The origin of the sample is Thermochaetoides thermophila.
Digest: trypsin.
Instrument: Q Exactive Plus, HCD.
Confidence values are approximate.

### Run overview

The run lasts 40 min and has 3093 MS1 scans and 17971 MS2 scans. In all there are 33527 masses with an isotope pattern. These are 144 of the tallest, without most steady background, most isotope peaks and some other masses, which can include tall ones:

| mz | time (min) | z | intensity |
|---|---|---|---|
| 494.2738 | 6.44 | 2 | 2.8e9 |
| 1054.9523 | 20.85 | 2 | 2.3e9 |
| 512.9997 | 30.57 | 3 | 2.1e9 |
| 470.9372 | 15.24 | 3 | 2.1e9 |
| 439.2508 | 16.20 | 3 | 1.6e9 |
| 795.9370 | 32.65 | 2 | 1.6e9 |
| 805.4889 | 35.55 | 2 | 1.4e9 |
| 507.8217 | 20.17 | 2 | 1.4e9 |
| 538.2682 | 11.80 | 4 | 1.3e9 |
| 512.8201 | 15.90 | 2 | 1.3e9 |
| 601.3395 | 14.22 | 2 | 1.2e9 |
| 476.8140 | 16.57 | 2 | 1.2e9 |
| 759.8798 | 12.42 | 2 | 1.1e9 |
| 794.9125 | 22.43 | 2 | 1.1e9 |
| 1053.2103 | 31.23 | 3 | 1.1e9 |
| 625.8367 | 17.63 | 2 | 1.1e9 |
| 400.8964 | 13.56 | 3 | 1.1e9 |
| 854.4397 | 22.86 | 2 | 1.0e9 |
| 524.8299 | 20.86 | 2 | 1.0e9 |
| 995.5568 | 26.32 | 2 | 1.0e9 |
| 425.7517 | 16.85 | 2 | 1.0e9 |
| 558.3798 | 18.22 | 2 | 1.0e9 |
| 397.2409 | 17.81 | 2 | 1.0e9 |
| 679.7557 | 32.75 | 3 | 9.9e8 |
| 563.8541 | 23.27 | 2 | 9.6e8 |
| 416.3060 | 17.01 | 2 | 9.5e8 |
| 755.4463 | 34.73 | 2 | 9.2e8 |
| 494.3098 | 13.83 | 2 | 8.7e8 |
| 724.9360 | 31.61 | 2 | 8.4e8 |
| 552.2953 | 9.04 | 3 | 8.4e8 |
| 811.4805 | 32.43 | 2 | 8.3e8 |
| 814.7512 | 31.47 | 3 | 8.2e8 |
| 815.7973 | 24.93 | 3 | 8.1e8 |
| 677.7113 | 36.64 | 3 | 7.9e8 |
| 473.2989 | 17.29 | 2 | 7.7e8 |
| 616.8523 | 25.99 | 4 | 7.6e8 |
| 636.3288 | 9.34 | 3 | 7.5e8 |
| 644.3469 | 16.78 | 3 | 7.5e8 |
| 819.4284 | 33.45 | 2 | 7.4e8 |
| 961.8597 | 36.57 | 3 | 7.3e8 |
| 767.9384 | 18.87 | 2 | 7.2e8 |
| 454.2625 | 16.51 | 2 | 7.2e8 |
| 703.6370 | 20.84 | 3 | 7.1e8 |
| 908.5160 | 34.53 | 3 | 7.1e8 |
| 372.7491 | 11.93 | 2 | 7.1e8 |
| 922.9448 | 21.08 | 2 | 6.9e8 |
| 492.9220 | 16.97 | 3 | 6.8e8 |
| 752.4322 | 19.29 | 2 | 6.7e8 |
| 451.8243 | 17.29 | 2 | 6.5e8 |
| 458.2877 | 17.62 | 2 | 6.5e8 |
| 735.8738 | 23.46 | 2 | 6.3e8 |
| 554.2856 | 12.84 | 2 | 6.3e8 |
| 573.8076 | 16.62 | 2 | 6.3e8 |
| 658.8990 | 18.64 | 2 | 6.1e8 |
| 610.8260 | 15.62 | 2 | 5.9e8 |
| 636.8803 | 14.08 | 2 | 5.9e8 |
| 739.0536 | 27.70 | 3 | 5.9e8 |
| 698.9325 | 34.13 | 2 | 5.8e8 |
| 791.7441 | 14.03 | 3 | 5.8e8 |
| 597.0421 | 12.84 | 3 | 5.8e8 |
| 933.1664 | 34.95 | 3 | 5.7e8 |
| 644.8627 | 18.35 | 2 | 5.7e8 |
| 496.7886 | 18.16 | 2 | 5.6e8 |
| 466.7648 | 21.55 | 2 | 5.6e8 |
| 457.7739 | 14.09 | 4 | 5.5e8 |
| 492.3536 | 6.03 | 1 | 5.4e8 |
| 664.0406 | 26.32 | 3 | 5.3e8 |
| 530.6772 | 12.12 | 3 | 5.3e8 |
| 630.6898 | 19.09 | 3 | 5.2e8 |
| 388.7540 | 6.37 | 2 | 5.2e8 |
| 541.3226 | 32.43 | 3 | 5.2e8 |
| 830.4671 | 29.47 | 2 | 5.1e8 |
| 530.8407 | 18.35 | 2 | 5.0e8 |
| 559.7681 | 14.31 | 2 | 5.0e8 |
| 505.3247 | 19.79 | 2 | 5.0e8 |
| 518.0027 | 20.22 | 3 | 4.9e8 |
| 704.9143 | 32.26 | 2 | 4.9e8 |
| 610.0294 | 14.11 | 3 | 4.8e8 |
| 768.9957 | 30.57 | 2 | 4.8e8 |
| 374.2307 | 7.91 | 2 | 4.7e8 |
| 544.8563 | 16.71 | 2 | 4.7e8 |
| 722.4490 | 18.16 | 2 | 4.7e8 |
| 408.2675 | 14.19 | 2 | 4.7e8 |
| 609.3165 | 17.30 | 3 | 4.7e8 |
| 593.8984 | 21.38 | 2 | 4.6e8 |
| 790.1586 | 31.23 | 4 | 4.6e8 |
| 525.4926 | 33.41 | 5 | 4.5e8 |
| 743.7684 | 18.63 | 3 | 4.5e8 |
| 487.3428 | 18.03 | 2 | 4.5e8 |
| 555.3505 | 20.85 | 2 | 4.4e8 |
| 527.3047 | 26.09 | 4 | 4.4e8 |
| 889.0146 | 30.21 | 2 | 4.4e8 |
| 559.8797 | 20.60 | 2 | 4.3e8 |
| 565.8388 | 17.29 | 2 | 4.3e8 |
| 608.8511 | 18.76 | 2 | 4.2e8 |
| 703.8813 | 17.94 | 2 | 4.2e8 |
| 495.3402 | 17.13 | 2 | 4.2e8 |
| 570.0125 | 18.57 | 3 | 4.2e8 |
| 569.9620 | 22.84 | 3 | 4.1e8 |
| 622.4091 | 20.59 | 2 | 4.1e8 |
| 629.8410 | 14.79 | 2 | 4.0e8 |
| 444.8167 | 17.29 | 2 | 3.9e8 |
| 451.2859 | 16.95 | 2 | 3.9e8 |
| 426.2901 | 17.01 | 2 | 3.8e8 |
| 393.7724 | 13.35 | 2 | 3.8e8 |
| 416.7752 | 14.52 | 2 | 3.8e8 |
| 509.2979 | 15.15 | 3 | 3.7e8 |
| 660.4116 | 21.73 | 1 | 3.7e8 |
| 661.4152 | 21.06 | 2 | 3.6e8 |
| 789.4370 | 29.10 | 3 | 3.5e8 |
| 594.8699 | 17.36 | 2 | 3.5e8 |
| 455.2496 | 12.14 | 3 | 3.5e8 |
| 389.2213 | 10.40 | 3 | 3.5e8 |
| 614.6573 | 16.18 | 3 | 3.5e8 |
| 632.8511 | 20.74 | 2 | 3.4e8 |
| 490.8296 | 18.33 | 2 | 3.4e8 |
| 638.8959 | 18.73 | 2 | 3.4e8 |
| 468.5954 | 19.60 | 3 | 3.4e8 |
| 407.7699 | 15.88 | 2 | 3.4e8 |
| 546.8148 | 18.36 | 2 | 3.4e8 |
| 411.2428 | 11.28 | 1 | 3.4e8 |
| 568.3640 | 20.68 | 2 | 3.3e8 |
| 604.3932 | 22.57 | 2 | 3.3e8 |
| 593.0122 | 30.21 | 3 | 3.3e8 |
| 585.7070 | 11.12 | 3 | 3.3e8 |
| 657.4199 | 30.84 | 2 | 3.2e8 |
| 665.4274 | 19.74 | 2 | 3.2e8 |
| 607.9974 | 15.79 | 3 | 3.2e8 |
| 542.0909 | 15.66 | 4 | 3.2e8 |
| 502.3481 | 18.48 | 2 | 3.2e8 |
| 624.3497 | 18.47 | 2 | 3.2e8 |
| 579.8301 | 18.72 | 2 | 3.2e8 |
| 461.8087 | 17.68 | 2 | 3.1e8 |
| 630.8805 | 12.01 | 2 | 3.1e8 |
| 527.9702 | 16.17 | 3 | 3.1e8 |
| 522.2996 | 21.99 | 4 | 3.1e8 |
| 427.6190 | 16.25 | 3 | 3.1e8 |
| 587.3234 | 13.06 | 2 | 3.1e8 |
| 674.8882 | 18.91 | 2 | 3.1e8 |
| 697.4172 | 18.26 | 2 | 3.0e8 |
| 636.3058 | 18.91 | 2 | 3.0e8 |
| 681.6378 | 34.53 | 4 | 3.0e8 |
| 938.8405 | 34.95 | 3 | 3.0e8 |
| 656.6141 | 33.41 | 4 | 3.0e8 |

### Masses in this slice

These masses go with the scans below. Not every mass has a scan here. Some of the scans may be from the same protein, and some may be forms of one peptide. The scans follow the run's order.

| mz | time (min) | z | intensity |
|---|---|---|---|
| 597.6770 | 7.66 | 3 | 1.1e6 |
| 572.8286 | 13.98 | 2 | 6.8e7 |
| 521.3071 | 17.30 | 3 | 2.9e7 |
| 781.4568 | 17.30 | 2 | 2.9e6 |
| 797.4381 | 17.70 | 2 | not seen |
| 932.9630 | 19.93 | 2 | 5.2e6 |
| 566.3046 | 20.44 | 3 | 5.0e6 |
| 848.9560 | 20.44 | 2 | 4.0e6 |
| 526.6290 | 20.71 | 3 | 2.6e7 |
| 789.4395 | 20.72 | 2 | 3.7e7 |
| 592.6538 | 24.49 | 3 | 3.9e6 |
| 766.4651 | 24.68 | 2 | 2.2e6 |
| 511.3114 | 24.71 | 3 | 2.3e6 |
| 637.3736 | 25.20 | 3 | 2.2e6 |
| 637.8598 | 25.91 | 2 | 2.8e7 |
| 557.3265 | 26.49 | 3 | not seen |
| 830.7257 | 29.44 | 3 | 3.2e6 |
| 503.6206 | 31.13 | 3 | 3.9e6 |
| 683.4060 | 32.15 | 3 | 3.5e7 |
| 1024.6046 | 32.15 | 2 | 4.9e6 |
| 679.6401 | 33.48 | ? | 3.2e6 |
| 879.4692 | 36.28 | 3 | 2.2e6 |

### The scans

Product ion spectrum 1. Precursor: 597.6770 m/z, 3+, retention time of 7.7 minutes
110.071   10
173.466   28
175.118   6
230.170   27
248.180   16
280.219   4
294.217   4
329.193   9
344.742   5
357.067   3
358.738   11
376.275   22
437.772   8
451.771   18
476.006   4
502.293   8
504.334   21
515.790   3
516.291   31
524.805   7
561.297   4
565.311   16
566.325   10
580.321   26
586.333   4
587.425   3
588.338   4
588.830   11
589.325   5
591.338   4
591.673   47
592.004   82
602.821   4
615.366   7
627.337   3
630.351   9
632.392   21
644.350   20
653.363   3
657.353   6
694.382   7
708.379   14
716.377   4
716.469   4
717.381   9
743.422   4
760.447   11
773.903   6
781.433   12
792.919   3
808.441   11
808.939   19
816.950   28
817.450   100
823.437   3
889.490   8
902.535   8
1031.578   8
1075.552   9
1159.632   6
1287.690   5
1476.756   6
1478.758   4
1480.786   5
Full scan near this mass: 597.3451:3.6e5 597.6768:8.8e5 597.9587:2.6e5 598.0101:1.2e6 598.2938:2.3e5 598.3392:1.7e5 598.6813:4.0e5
Interpreted peaks:
376.275: y1 +K[TMT6plex]
504.334: y2 +Q
632.392: y3 +Q
760.447: y4 +Q
889.490: y5 +E
1075.552: y7 +GE
587.425: b1 +[TMT6plex]-K[TMT6plex]
294.217: b1^2
716.469: b2 +E
358.738: b2^2
902.535: b4 +GE
451.771: b4^2
1031.578: b5 +E
516.291: b5^2
1159.632: b6 +Q
580.321: b6^2
1287.690: b7 +Q
644.350: b7^2
708.379: b8^2 +Q
615.366: y3-NH3
743.422: y4-NH3
591.673: precursor-H2O^3
592.004: precursor-NH3^3
230.170: whole tag
Sequence: [TMT6plex]-K[TMT6plex]EGEEQQQK[TMT6plex] [0.99]
From: Uncharacterized protein (CTHT_0029880, G0S8H3, Chaetomium thermophilum)

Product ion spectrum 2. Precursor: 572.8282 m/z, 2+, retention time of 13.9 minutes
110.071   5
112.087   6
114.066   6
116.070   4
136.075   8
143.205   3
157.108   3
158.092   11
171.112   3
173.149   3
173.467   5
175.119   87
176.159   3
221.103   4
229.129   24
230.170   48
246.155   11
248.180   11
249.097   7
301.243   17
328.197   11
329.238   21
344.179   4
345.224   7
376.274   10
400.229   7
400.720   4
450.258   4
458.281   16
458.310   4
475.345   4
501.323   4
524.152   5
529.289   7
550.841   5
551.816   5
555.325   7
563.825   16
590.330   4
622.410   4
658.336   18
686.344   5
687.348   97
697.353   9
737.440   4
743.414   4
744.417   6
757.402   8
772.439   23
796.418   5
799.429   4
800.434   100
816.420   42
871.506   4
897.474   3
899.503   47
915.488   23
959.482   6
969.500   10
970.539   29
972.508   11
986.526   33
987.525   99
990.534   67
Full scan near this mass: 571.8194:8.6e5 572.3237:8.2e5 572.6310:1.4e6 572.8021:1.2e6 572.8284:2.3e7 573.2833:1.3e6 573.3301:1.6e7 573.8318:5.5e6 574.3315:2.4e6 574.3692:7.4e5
Interpreted peaks:
175.119: y1 +R
246.155: y2 +A
345.224: y3 +V
458.310: y4 +I
816.420: y7 +EDN
329.238: b1 +[TMT6plex]-V
458.281: b2 +E
687.348: b4 +DN
800.434: b5 +I
899.503: b6 +V
970.539: b7 +A
157.108: y1-H2O
158.092: y1-NH3
229.129: y2-NH3
328.197: y3-NH3
555.325: y5-NH3
301.243: a1
772.439: a5
871.506: a6
563.825: precursor-H2O^2
171.112: internal VA
112.087: imm R-NH3
230.170: whole tag
Sequence: [TMT6plex]-VEDNIVAR [0.99]
From: Protein kinase C-like (CTHT_0037100, G0S7P8, Chaetomium thermophilum)
Likely co-fragmented peptide: [TMT6plex]-NANEVYVTFHHR (3+, m/z 572.63): b3 529.289, b4 658.336, y5 697.353, b5 757.402, y6 796.418, y7 959.482

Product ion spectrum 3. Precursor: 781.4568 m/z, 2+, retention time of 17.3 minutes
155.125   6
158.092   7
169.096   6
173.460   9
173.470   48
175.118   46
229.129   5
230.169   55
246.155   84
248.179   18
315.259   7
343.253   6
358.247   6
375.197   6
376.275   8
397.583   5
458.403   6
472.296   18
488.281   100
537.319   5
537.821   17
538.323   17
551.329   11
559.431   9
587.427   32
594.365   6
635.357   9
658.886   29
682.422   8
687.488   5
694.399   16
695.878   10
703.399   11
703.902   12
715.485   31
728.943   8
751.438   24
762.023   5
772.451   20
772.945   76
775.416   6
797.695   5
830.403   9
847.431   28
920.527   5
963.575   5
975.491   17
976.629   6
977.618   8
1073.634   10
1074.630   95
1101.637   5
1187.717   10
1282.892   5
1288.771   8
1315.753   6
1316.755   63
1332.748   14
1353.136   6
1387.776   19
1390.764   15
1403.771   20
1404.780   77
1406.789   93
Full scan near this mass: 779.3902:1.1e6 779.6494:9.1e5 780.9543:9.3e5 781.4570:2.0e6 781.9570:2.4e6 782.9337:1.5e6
Interpreted peaks:
175.118: y1 +R
246.155: y2 +A
375.197: y3 +E
488.281: y4 +L
847.431: y7 +PFD
975.491: y8 +Q
587.427: b1 +[TMT6plex]-K[TMT6plex]
715.485: b2 +Q
1074.630: b5 +PFD
537.821: b5^2
1187.717: b6 +L
594.365: b6^2
1316.755: b7 +E
658.886: b7^2
694.399: b8^2 +A
158.092: y1-NH3
229.129: y2-NH3
830.403: y7-NH3
559.431: a1
687.488: a2
772.451: precursor-H2O^2
772.945: precursor-NH3^2
230.169: whole tag
538.323: b5^2 isotope
Sequence: [TMT6plex]-K[TMT6plex]QPFDLEAR [0.99]
From: Uncharacterized protein (CTHT_0029880, G0S8H3, Chaetomium thermophilum)

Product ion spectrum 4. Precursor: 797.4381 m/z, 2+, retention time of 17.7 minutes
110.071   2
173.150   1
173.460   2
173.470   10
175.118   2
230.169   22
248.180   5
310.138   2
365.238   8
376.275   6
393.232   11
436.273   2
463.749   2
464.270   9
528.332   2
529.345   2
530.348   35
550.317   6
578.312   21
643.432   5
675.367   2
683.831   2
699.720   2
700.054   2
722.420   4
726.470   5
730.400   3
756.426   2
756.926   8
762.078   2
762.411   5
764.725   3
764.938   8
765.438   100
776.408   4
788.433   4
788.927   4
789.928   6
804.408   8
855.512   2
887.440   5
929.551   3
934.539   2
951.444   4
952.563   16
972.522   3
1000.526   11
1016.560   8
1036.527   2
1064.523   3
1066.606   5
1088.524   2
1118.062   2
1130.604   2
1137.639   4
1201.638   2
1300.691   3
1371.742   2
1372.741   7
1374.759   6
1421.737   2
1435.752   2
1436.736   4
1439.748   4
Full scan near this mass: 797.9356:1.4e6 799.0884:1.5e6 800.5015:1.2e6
Interpreted peaks:
376.275: y1 +K[TMT6plex]
530.348: y3 +PG
643.432: y4 +L
1016.560: y7 +PEM[Oxidation]
1130.604: y8 +N
1201.638: y9 +A
393.232: b1 +[TMT6plex]-Y
464.270: b2 +A
578.312: b3 +N
675.367: b4 +P
804.408: b5 +E
951.444: b6 +M[Oxidation]
1064.523: b7 +L
726.470: y5-CH4SO
855.512: y6-CH4SO
952.563: y7-CH4SO
1066.606: y8-CH4SO
1137.639: y9-CH4SO
887.440: b6-CH4SO
1000.526: b7-CH4SO
365.238: a1
436.273: a2
550.317: a3
776.408: a5
1036.527: a7
765.438: precursor-CH4SO^2
788.433: precursor-H2O^2
788.927: precursor-NH3^2
230.169: whole tag
Sequence: [TMT6plex]-YANPEM[Oxidation]LPGK[TMT6plex] [0.99]
From: Uncharacterized protein (CTHT_0029880, G0S8H3, Chaetomium thermophilum)

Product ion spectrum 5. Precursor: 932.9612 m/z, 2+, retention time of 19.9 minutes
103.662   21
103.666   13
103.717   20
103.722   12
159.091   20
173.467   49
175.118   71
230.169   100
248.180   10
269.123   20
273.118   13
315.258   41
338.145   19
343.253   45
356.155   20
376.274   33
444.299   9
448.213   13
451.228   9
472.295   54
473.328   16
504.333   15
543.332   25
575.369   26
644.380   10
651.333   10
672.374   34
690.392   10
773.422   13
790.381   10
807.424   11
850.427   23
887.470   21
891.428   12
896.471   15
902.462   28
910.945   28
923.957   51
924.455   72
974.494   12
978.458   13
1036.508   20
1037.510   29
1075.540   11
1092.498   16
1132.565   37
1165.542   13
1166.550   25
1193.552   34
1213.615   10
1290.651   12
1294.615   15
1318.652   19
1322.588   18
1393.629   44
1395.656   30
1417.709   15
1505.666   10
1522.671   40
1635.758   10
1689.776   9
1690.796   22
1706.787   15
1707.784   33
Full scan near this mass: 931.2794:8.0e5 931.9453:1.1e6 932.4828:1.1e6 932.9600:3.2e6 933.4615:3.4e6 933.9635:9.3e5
Interpreted peaks:
175.118: y1 +R
448.213: y4 +SAD
790.381: y7 +GWV
891.428: y8 +T
978.458: y9 +S
1092.498: y10 +N
1193.552: y11 +T
1322.588: y12 +E
1393.629: y13 +A
1522.671: y14 +E
343.253: b1 +[TMT6plex]-I
472.295: b2 +E
543.332: b3 +A
672.374: b4 +E
773.422: b5 +T
887.470: b6 +N
974.494: b7 +S
1075.540: b8 +T
1132.565: b9 +G
1318.652: b10 +W
1417.709: b11 +V
1690.796: b14 +SAD
273.118: y2-NH3
315.258: a1
444.299: a2
644.380: a4
1290.651: a10
923.957: precursor-H2O^2
924.455: precursor-NH3^2
159.091: imm W
230.169: whole tag
Sequence: [TMT6plex]-IEAETNSTGWVSADR [0.99]
From: Protein kinase C-like (CTHT_0037100, G0S7P8, Chaetomium thermophilum)

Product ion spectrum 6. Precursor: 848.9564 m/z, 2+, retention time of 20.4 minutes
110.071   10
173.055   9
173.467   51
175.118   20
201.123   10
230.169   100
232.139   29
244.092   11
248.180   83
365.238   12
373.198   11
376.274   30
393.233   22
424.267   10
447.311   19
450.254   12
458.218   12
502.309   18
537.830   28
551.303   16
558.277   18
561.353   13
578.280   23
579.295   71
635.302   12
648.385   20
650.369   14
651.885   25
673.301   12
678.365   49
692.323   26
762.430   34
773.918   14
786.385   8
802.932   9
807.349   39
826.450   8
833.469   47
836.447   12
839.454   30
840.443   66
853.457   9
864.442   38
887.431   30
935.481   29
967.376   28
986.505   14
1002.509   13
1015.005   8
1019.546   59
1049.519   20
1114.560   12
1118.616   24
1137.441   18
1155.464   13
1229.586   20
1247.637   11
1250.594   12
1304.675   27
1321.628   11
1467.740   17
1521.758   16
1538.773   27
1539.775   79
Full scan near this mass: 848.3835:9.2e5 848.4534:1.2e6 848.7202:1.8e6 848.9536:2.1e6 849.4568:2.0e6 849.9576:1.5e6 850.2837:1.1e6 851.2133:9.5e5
Interpreted peaks:
376.274: y1 +K[TMT6plex]
447.311: y2 +A
561.353: y3 +N
648.385: y4 +S
762.430: y5 +N
833.469: y6 +A
1019.546: y7 +W
1118.616: y8 +V
1304.675: y10 +GE
393.233: b1 +[TMT6plex]-Y
450.254: b2 +G
579.295: b3 +E
678.365: b4 +V
864.442: b5 +W
935.481: b6 +A
1049.519: b7 +N
1250.594: b9 +SN
1321.628: b10 +A
1002.509: y7-NH3
365.238: a1
551.303: a3
650.369: a4
836.447: a5
840.443: precursor-NH3^2
230.169: whole tag
Sequence: [TMT6plex]-YGEVWANSNAK[TMT6plex] [0.99]
From: Major facilitator superfamily (MFS) profile domain-containing protein (CTHT_0042430, G0SAI7, Chaetomium thermophilum)

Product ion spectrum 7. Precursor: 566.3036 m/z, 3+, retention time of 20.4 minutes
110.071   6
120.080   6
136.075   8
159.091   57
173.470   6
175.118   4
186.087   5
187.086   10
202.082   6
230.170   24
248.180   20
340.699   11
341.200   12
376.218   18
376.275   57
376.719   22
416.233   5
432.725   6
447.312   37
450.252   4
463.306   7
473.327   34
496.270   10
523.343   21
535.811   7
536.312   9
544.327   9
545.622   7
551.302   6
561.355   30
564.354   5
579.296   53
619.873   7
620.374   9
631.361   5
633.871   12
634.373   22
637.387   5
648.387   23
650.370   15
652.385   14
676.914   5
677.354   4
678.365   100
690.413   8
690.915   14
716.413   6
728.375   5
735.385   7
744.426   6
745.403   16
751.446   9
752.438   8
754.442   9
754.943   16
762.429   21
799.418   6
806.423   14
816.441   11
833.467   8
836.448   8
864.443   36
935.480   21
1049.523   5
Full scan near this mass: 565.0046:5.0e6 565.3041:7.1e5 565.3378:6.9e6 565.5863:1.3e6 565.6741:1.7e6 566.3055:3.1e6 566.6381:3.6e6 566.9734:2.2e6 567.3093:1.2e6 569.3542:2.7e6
Same neutral mass as scan 6, at another charge and at about the same time. Shared peaks include scan 6's b6, b7, y1, y2, y3, y4, y5 and y6.
Interpreted peaks:
376.275: y1 +K[TMT6plex]
447.312: y2 +A
561.355: y3 +N
648.387: y4 +S
762.429: y5 +N
833.467: y6 +A
450.252: b2 +[TMT6plex]-YG
579.296: b3 +E
678.365: b4 +V
864.443: b5 +W
935.480: b6 +A
1049.523: b7 +N
544.327: y3-NH3
631.361: y4-NH3
745.403: y5-NH3
816.441: y6-NH3
551.302: a3
650.370: a4
836.448: a5
186.087: internal AN
202.082: internal NS
136.075: imm Y
159.091: imm W
230.170: whole tag
Sequence: [TMT6plex]-YGEVWANSNAK[TMT6plex] [0.99]
From: Major facilitator superfamily (MFS) profile domain-containing protein (CTHT_0042430, G0SAI7, Chaetomium thermophilum)

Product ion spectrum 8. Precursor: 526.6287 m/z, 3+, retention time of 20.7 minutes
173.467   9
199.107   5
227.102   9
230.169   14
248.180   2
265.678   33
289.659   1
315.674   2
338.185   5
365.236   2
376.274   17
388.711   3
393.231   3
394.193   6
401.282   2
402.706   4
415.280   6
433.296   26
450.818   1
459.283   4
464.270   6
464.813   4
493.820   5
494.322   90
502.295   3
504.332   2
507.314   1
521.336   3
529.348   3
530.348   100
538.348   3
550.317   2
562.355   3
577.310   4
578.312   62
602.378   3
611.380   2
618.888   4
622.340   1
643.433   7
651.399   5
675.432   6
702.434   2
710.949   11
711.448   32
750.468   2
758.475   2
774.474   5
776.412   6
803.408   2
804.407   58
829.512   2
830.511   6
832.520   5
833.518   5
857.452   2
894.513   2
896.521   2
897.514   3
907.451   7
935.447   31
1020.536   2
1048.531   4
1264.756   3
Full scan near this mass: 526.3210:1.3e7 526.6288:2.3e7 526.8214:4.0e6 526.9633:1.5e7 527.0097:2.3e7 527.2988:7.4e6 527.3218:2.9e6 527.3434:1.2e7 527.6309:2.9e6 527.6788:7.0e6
Relative to scan 4, this peptide measures about 16.00 Da lighter. Recurring here: that scan's b1, b2, b3, b5, y1, y3 and y4. Shifted by that mass: that scan's b6 to 935.447, b7 to 1048.531.
Interpreted peaks:
376.274: y1 +K[TMT6plex]
433.296: y2 +G
530.348: y3 +P
265.678: y3^2
643.433: y4 +L
774.474: y5 +M
393.231: b1 +[TMT6plex]-Y
464.270: b2 +A
578.312: b3 +N
804.407: b5 +PE
935.447: b6 +M
1048.531: b7 +L
365.236: a1
550.317: a3
776.412: a5
907.451: a6
1020.536: a7
199.107: internal PE-CO
227.102: internal PE
230.169: whole tag
Sequence: [TMT6plex]-YANPEMLPGK[TMT6plex] [0.99]
From: Uncharacterized protein (CTHT_0029880, G0S8H3, Chaetomium thermophilum)

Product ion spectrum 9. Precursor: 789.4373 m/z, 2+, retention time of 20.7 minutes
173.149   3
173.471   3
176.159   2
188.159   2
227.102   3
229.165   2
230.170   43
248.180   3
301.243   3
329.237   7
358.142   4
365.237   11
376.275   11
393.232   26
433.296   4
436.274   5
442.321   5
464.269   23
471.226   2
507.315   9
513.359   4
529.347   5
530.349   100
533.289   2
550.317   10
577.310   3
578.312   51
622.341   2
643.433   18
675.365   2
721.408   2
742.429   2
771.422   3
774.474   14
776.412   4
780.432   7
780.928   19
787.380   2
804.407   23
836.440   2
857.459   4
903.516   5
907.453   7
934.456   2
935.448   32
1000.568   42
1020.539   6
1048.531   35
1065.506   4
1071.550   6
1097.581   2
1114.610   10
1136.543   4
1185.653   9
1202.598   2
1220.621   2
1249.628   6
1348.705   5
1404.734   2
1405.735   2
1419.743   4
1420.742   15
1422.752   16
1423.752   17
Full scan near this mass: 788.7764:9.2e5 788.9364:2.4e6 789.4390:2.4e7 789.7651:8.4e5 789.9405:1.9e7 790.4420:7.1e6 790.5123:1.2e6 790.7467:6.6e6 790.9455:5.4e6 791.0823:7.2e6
The same neutral mass as scan 8, at another charge and at about the same time. The peaks in common include that scan's b5, b6, b7, y1, y2, y3, y4 and y5.
Interpreted peaks:
376.275: y1 +K[TMT6plex]
433.296: y2 +G
530.349: y3 +P
643.433: y4 +L
774.474: y5 +M
903.516: y6 +E
1000.568: y7 +P
1114.610: y8 +N
1185.653: y9 +A
393.232: b1 +[TMT6plex]-Y
464.269: b2 +A
578.312: b3 +N
675.365: b4 +P
804.407: b5 +E
935.448: b6 +M
1048.531: b7 +L
1202.598: b9 +PG
1097.581: y8-NH3
787.380: b5-NH3
365.237: a1
436.274: a2
550.317: a3
776.412: a5
907.453: a6
1020.539: a7
780.432: precursor-H2O^2
780.928: precursor-NH3^2
227.102: internal PE
358.142: internal PEM
471.226: internal PEML
230.170: whole tag
Sequence: [TMT6plex]-YANPEMLPGK[TMT6plex] [0.99]
From: Uncharacterized protein (CTHT_0029880, G0S8H3, Chaetomium thermophilum)

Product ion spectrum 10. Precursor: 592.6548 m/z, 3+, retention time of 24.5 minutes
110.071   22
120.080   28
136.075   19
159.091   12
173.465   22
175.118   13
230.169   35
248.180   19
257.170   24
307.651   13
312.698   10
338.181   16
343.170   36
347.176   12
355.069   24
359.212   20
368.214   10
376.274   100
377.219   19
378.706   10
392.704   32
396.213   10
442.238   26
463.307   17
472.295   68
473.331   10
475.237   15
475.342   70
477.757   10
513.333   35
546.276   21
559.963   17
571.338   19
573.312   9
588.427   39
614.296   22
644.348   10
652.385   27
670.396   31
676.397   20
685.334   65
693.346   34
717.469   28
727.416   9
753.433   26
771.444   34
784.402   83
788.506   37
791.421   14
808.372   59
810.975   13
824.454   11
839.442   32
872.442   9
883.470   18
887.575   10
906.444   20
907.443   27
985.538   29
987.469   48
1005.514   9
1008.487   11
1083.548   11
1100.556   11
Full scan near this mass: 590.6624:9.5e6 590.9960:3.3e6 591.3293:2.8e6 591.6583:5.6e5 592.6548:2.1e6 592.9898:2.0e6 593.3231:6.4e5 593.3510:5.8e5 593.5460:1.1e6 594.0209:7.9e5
Interpreted peaks:
376.274: y1 +K[TMT6plex]
513.333: y2 +H
257.170: y2^2
676.397: y3 +Y
571.338: b3 +[TMT6plex]-NIN
872.442: b5 +WD
987.469: b6 +D
1100.556: b7 +I
110.071: imm H
136.075: imm Y
159.091: imm W
230.169: whole tag
Sequence: [TMT6plex]-NINWDDIYHK[TMT6plex] [0.99]
From: Protein kinase C-like (CTHT_0037100, G0S7P8, Chaetomium thermophilum)

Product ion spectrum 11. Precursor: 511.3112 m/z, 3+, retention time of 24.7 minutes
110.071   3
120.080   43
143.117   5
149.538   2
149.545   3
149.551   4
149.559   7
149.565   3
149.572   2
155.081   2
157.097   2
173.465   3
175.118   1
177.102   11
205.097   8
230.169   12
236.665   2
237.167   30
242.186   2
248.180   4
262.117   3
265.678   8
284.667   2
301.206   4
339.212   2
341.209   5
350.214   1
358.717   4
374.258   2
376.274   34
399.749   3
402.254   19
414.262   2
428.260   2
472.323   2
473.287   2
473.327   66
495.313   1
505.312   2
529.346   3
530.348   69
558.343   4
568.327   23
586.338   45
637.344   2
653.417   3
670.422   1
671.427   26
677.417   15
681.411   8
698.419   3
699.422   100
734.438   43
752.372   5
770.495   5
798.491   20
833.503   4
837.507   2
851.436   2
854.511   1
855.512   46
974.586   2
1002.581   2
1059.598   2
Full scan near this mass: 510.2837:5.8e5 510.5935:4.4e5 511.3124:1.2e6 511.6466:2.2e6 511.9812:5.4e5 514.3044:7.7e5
Interpreted peaks:
376.274: y1 +K[TMT6plex]
473.327: y2 +P
237.167: y2^2
530.348: y3 +G
265.678: y3^2
677.417: y4 +F
339.212: y4^2
734.438: y5 +G
833.503: y6 +V
301.206: b1 +[TMT6plex]-A
402.254: b2 +T
586.338: b4 +PS
699.422: b5 +L
798.491: b6 +V
855.512: b7 +G
1002.581: b8 +F
1059.598: b9 +G
568.327: b4-H2O
681.411: b5-H2O
837.507: b7-H2O
374.258: a2
558.343: a4
671.427: a5
770.495: a6
974.586: a8
505.312: precursor-H2O^3
155.081: internal GP
157.097: internal VG
177.102: internal GF-CO
205.097: internal GF
262.117: internal GFG
120.080: imm F
230.169: whole tag
Sequence: [TMT6plex]-ATPSLVGFGPK[TMT6plex] [0.99]
From: Uncharacterized protein (CTHT_0029880, G0S8H3, Chaetomium thermophilum)

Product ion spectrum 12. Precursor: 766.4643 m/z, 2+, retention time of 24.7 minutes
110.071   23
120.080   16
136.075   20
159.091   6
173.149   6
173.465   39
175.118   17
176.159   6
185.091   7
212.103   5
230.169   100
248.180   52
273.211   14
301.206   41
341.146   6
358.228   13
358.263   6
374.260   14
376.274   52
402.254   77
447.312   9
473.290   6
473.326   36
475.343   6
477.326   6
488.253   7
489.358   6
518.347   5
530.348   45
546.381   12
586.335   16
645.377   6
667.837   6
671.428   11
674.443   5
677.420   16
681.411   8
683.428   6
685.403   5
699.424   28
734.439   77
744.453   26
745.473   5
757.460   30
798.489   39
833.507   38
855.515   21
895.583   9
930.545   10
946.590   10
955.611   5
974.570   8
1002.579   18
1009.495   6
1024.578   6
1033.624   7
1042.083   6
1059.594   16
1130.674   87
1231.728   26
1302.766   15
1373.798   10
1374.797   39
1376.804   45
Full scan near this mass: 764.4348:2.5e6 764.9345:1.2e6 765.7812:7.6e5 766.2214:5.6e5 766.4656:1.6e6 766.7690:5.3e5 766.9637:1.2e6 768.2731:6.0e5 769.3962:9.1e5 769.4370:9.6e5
Same neutral mass as scan 11, in a different charge state and at about the same time. Shared peaks include that scan's b8, b9, y1, y2, y3, y4, y5 and y6.
Interpreted peaks:
376.274: y1 +K[TMT6plex]
473.326: y2 +P
530.348: y3 +G
677.420: y4 +F
734.439: y5 +G
833.507: y6 +V
946.590: y7 +L
1033.624: y8 +S
1130.674: y9 +P
1231.728: y10 +T
301.206: b1 +[TMT6plex]-A
402.254: b2 +T
586.335: b4 +PS
699.424: b5 +L
798.489: b6 +V
855.515: b7 +G
1002.579: b8 +F
1059.594: b9 +G
358.263: y1-H2O
681.411: b5-H2O
273.211: a1
374.260: a2
671.428: a5
757.460: precursor-H2O^2
185.091: internal PS
120.080: imm F
230.169: whole tag
Sequence: [TMT6plex]-ATPSLVGFGPK[TMT6plex] [0.99]
From: Uncharacterized protein (CTHT_0029880, G0S8H3, Chaetomium thermophilum)

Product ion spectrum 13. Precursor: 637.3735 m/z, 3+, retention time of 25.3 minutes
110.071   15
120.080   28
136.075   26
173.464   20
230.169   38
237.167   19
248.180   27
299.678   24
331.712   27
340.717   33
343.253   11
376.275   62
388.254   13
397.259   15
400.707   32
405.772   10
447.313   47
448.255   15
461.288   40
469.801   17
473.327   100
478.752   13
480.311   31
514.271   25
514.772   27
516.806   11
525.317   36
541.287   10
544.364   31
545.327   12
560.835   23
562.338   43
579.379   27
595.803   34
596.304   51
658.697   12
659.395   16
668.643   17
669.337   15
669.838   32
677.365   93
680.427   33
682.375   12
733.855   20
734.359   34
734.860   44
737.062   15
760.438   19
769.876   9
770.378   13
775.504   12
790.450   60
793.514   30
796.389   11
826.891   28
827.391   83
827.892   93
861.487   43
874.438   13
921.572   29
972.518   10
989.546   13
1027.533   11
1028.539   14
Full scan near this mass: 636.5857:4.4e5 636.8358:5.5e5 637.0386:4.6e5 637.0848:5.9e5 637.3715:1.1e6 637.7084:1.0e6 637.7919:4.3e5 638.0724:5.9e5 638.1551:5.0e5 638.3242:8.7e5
Interpreted peaks:
376.275: y1 +K[TMT6plex]
447.313: y2 +A
562.338: y3 +D
677.365: y4 +D
790.450: y5 +L
861.487: y6 +A
989.546: y7 +Q
343.253: b1 +[TMT6plex]-I
480.311: b2 +H
579.379: b3 +V
680.427: b4 +T
340.717: b4^2
793.514: b5 +L
397.259: b5^2
921.572: b6 +Q
461.288: b6^2
525.317: b7^2 +Q
560.835: b8^2 +A
972.518: y7-NH3
331.712: b4-H2O^2
775.504: b5-H2O
388.254: b5-H2O^2
516.806: b7-NH3^2
110.071: imm H
230.169: whole tag
Sequence: [TMT6plex]-IHVTLQQALDDAK[TMT6plex] [0.99]
From: Uncharacterized protein (CTHT_0029880, G0S8H3, Chaetomium thermophilum)

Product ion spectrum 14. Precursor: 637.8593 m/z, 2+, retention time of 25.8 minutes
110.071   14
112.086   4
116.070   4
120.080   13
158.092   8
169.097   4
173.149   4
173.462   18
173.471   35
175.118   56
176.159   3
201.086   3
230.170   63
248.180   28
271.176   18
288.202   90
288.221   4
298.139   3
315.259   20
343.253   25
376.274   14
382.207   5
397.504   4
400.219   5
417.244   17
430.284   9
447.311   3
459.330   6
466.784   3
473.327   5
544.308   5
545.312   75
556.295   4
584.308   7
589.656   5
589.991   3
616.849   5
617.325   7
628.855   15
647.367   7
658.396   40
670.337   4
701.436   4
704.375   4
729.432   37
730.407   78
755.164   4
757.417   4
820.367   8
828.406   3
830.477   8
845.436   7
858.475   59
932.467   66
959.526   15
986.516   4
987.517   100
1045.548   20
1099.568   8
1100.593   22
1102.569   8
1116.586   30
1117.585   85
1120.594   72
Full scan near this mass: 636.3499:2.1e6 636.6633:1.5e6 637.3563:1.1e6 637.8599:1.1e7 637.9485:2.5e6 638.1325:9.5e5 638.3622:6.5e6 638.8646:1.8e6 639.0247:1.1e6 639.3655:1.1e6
Interpreted peaks:
175.118: y1 +R
288.202: y2 +L
417.244: y3 +E
617.325: y5 +AE
730.407: y6 +I
845.436: y7 +D
932.467: y8 +S
343.253: b1 +[TMT6plex]-I
430.284: b2 +S
545.312: b3 +D
658.396: b4 +I
729.432: b5 +A
858.475: b6 +E
987.517: b7 +E
1100.593: b8 +L
158.092: y1-NH3
271.176: y2-NH3
400.219: y3-NH3
828.406: y7-NH3
315.259: a1
701.436: a5
830.477: a6
959.526: a7
628.855: precursor-H2O^2
201.086: internal AE
112.086: imm R-NH3
230.170: whole tag
Sequence: [TMT6plex]-ISDIAEELR [0.99]
From: Protein kinase C-like (CTHT_0037100, G0S7P8, Chaetomium thermophilum)

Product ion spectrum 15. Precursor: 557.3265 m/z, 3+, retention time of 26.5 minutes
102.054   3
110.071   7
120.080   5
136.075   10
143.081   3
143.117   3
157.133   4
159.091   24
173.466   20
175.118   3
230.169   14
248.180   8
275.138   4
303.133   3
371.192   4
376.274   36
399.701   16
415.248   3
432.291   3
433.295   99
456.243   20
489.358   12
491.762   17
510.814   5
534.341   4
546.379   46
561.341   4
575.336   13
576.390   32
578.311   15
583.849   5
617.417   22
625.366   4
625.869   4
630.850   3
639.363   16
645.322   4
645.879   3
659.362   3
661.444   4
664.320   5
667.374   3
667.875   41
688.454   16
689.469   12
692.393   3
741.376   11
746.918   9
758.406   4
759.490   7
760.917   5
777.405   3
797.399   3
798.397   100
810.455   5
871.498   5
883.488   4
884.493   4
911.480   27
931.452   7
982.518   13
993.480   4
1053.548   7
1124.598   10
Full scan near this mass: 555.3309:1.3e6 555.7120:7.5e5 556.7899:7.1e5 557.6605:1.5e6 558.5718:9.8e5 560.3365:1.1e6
Interpreted peaks:
376.274: y1 +K[TMT6plex]
433.295: y2 +G
546.379: y3 +I
617.417: y4 +A
688.454: y5 +A
759.490: y6 +A
692.393: y11^2
415.248: b2 +[TMT6plex]-GQ
578.311: b3 +Y
741.376: b4 +Y
798.397: b5 +G
911.480: b6 +I
982.518: b7 +A
1053.548: b8 +A
1124.598: b9 +A
883.488: a6
143.081: internal AA
136.075: imm Y
230.169: whole tag
884.493: a6 isotope
Sequence: [TMT6plex]-GQYYGIAAAIGK[TMT6plex] [0.99]
From: Major facilitator superfamily (MFS) profile domain-containing protein (CTHT_0042430, G0SAI7, Chaetomium thermophilum)

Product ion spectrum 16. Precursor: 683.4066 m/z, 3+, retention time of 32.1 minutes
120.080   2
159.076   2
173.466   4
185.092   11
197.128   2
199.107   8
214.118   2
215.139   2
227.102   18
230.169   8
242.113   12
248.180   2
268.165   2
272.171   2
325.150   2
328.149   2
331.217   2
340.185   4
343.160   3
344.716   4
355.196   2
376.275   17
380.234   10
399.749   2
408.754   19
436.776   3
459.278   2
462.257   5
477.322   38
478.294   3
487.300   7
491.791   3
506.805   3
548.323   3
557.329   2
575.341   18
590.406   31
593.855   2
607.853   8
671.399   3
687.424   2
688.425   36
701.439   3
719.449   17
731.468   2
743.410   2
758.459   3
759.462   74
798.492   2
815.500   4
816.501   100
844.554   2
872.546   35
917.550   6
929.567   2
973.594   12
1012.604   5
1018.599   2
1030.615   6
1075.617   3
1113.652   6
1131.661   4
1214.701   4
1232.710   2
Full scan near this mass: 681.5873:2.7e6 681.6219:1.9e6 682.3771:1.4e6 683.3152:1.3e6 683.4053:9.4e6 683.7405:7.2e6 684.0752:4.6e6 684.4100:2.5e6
Interpreted peaks:
376.275: y1 +K[TMT6plex]
477.322: y2 +T
590.406: y3 +I
719.449: y4 +E
816.501: y5 +P
408.754: y5^2
917.550: y6 +T
459.278: y6^2
1018.599: y7 +T
1075.617: y8 +G
331.217: b1 +[TMT6plex]-T
462.257: b2 +M
575.341: b3 +L
688.425: b4 +L
759.462: b5 +A
872.546: b6 +L
973.594: b7 +T
1030.615: b8 +G
1131.661: b9 +T
1232.710: b10 +T
701.439: y4-H2O
798.492: y5-H2O
399.749: y5-H2O^2
557.329: b3-H2O
1012.604: b8-H2O
1113.652: b9-H2O
1214.701: b10-H2O
731.468: a5
844.554: a6
159.076: internal TG
197.128: internal LT-H2O
199.107: internal TP
215.139: internal LT
227.102: internal PE
328.149: internal TPE
340.185: internal PEI
230.169: whole tag
Sequence: [TMT6plex]-TMLLALTGTTPEITK[TMT6plex] [0.99]
From: Mitochondrial ribosomal protein l7-like protein (CTHT_0062090, G0SE17, Chaetomium thermophilum)

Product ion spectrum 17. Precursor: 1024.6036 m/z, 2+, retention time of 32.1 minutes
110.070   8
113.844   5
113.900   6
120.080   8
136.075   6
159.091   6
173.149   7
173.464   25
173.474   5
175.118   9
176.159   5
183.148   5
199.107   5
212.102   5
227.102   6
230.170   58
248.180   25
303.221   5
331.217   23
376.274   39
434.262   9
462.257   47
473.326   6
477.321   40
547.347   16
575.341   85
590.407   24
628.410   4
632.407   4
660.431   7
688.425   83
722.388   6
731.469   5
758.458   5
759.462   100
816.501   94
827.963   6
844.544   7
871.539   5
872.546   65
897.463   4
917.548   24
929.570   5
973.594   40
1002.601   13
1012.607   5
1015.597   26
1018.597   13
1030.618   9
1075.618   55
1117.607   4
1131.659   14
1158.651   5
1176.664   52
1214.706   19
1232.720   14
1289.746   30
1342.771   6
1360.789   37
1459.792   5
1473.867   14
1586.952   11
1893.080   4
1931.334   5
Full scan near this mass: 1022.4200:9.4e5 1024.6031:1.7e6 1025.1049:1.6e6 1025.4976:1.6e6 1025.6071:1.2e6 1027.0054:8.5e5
The same neutral mass as scan 16, at another charge and at about the same time. Shared peaks include that scan's b10, y1, y2, y3, y5, y6, y7 and y8.
Interpreted peaks:
376.274: y1 +K[TMT6plex]
477.321: y2 +T
590.407: y3 +I
816.501: y5 +PE
917.548: y6 +T
1018.597: y7 +T
1075.618: y8 +G
1176.664: y9 +T
1289.746: y10 +L
1360.789: y11 +A
1473.867: y12 +L
1586.952: y13 +L
331.217: b1 +[TMT6plex]-T
462.257: b2 +M
575.341: b3 +L
688.425: b4 +L
759.462: b5 +A
872.546: b6 +L
973.594: b7 +T
1030.618: b8 +G
1131.659: b9 +T
1232.720: b10 +T
1158.651: y9-H2O
1342.771: y11-H2O
1012.607: b8-H2O
1214.706: b10-H2O
303.221: a1
434.262: a2
547.347: a3
660.431: a4
731.469: a5
1015.597: precursor-H2O^2
199.107: internal TP
227.102: internal PE
230.170: whole tag
Sequence: [TMT6plex]-TMLLALTGTTPEITK[TMT6plex] [0.99]
From: Mitochondrial ribosomal protein l7-like protein (CTHT_0062090, G0SE17, Chaetomium thermophilum)

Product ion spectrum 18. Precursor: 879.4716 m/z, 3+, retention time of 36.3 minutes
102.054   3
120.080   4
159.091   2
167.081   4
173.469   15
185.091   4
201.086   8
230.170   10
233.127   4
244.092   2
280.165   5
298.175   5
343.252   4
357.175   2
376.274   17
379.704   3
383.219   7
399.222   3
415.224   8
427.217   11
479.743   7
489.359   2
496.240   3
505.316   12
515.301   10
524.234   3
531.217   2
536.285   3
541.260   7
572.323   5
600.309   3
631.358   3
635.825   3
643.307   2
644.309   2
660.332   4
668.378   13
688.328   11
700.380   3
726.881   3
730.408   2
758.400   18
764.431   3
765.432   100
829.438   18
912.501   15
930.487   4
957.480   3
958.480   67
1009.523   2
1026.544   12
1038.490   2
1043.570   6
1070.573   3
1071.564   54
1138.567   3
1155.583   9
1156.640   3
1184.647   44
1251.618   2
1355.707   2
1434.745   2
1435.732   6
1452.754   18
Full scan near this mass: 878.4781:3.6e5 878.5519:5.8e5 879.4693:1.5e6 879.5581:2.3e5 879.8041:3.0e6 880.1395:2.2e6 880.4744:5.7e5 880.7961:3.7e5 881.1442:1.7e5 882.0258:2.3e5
Interpreted peaks:
376.274: y1 +K[TMT6plex]
505.316: y2 +E
668.378: y3 +Y
765.432: y4 +P
383.219: y4^2
912.501: y5 +F
1026.544: y6 +N
1155.583: y7 +E
1355.707: y9 +SL
1452.754: y10 +P
726.881: y10^2
343.252: b1 +[TMT6plex]-I
515.301: b3 +GD
572.323: b4 +G
758.400: b5 +W
829.438: b6 +A
958.480: b7 +E
1071.564: b8 +L
1184.647: b9 +L
1009.523: y6-NH3
1138.567: y7-NH3
1434.745: y10-H2O
1435.732: y10-NH3
730.408: a5
930.487: a7
1043.570: a8
167.081: internal PS-H2O
185.091: internal PS
201.086: internal AE
244.092: internal EN
280.165: internal LPS-H2O
298.175: internal LPS
357.175: internal LEN
427.217: internal PSLE
541.260: internal PSLEN
688.328: internal PSLENF
102.054: imm E
120.080: imm F
159.091: imm W
230.170: whole tag
Sequence: [TMT6plex]-IGDGWAELLPSLENFPYEK[TMT6plex] [0.99]
From: Uncharacterized protein (CTHT_0031120, G0S489, Chaetomium thermophilum)

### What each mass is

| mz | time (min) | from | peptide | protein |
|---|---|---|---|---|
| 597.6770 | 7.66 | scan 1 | [TMT6plex]-K[TMT6plex]EGEEQQQK[TMT6plex] | Uncharacterized protein (G0S8H3) |
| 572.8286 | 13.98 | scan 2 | [TMT6plex]-VEDNIVAR | Protein kinase C-like (G0S7P8) |
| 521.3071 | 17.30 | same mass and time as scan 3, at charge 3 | [TMT6plex]-K[TMT6plex]QPFDLEAR | Uncharacterized protein (G0S8H3) |
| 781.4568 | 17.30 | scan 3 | [TMT6plex]-K[TMT6plex]QPFDLEAR | Uncharacterized protein (G0S8H3) |
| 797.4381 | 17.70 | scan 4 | [TMT6plex]-YANPEM[Oxidation]LPGK[TMT6plex] | Uncharacterized protein (G0S8H3) |
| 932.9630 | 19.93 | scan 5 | [TMT6plex]-IEAETNSTGWVSADR | Protein kinase C-like (G0S7P8) |
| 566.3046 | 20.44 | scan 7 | [TMT6plex]-YGEVWANSNAK[TMT6plex] | Major facilitator superfamily (MFS) profile domain-containing protein (G0SAI7) |
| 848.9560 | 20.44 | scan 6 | [TMT6plex]-YGEVWANSNAK[TMT6plex] | Major facilitator superfamily (MFS) profile domain-containing protein (G0SAI7) |
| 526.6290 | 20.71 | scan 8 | [TMT6plex]-YANPEMLPGK[TMT6plex] | Uncharacterized protein (G0S8H3) |
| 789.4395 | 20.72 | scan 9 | [TMT6plex]-YANPEMLPGK[TMT6plex] | Uncharacterized protein (G0S8H3) |
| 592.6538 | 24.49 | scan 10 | [TMT6plex]-NINWDDIYHK[TMT6plex] | Protein kinase C-like (G0S7P8) |
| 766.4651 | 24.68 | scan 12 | [TMT6plex]-ATPSLVGFGPK[TMT6plex] | Uncharacterized protein (G0S8H3) |
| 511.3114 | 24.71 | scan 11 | [TMT6plex]-ATPSLVGFGPK[TMT6plex] | Uncharacterized protein (G0S8H3) |
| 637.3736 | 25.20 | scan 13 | [TMT6plex]-IHVTLQQALDDAK[TMT6plex] | Uncharacterized protein (G0S8H3) |
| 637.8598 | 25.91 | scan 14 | [TMT6plex]-ISDIAEELR | Protein kinase C-like (G0S7P8) |
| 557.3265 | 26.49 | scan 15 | [TMT6plex]-GQYYGIAAAIGK[TMT6plex] | Major facilitator superfamily (MFS) profile domain-containing protein (G0SAI7) |
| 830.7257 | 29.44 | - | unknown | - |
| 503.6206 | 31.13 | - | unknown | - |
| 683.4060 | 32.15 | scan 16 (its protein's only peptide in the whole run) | [TMT6plex]-TMLLALTGTTPEITK[TMT6plex] | Mitochondrial ribosomal protein l7-like protein (G0SE17) (rests on one peptide) |
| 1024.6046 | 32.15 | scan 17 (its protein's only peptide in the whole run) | [TMT6plex]-TMLLALTGTTPEITK[TMT6plex] | Mitochondrial ribosomal protein l7-like protein (G0SE17) (rests on one peptide) |
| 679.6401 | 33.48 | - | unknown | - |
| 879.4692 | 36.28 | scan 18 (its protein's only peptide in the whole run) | [TMT6plex]-IGDGWAELLPSLENFPYEK[TMT6plex] | Uncharacterized protein (G0S489) (rests on one peptide) |

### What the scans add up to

- Scans 1, 3, 4, 8, 9, 11, 12 and 13: 5 peptides of Uncharacterized protein (CTHT_0029880, G0S8H3, Chaetomium thermophilum). These scans cover residues 34-44, 315-327, 437-455 and 521-529 of its 757 residues.
- Scans 2, 5, 10 and 14: 4 peptides of Protein kinase C-like (CTHT_0037100, G0S7P8, Chaetomium thermophilum). These scans cover residues 263-270, 316-324, 328-342 and 1082-1091 of its 1147 residues.
- Scans 6, 7 and 15: 2 peptides of Major facilitator superfamily (MFS) profile domain-containing protein (CTHT_0042430, G0SAI7, Chaetomium thermophilum). These scans cover residues 83-93 and 410-421 of its 527 residues.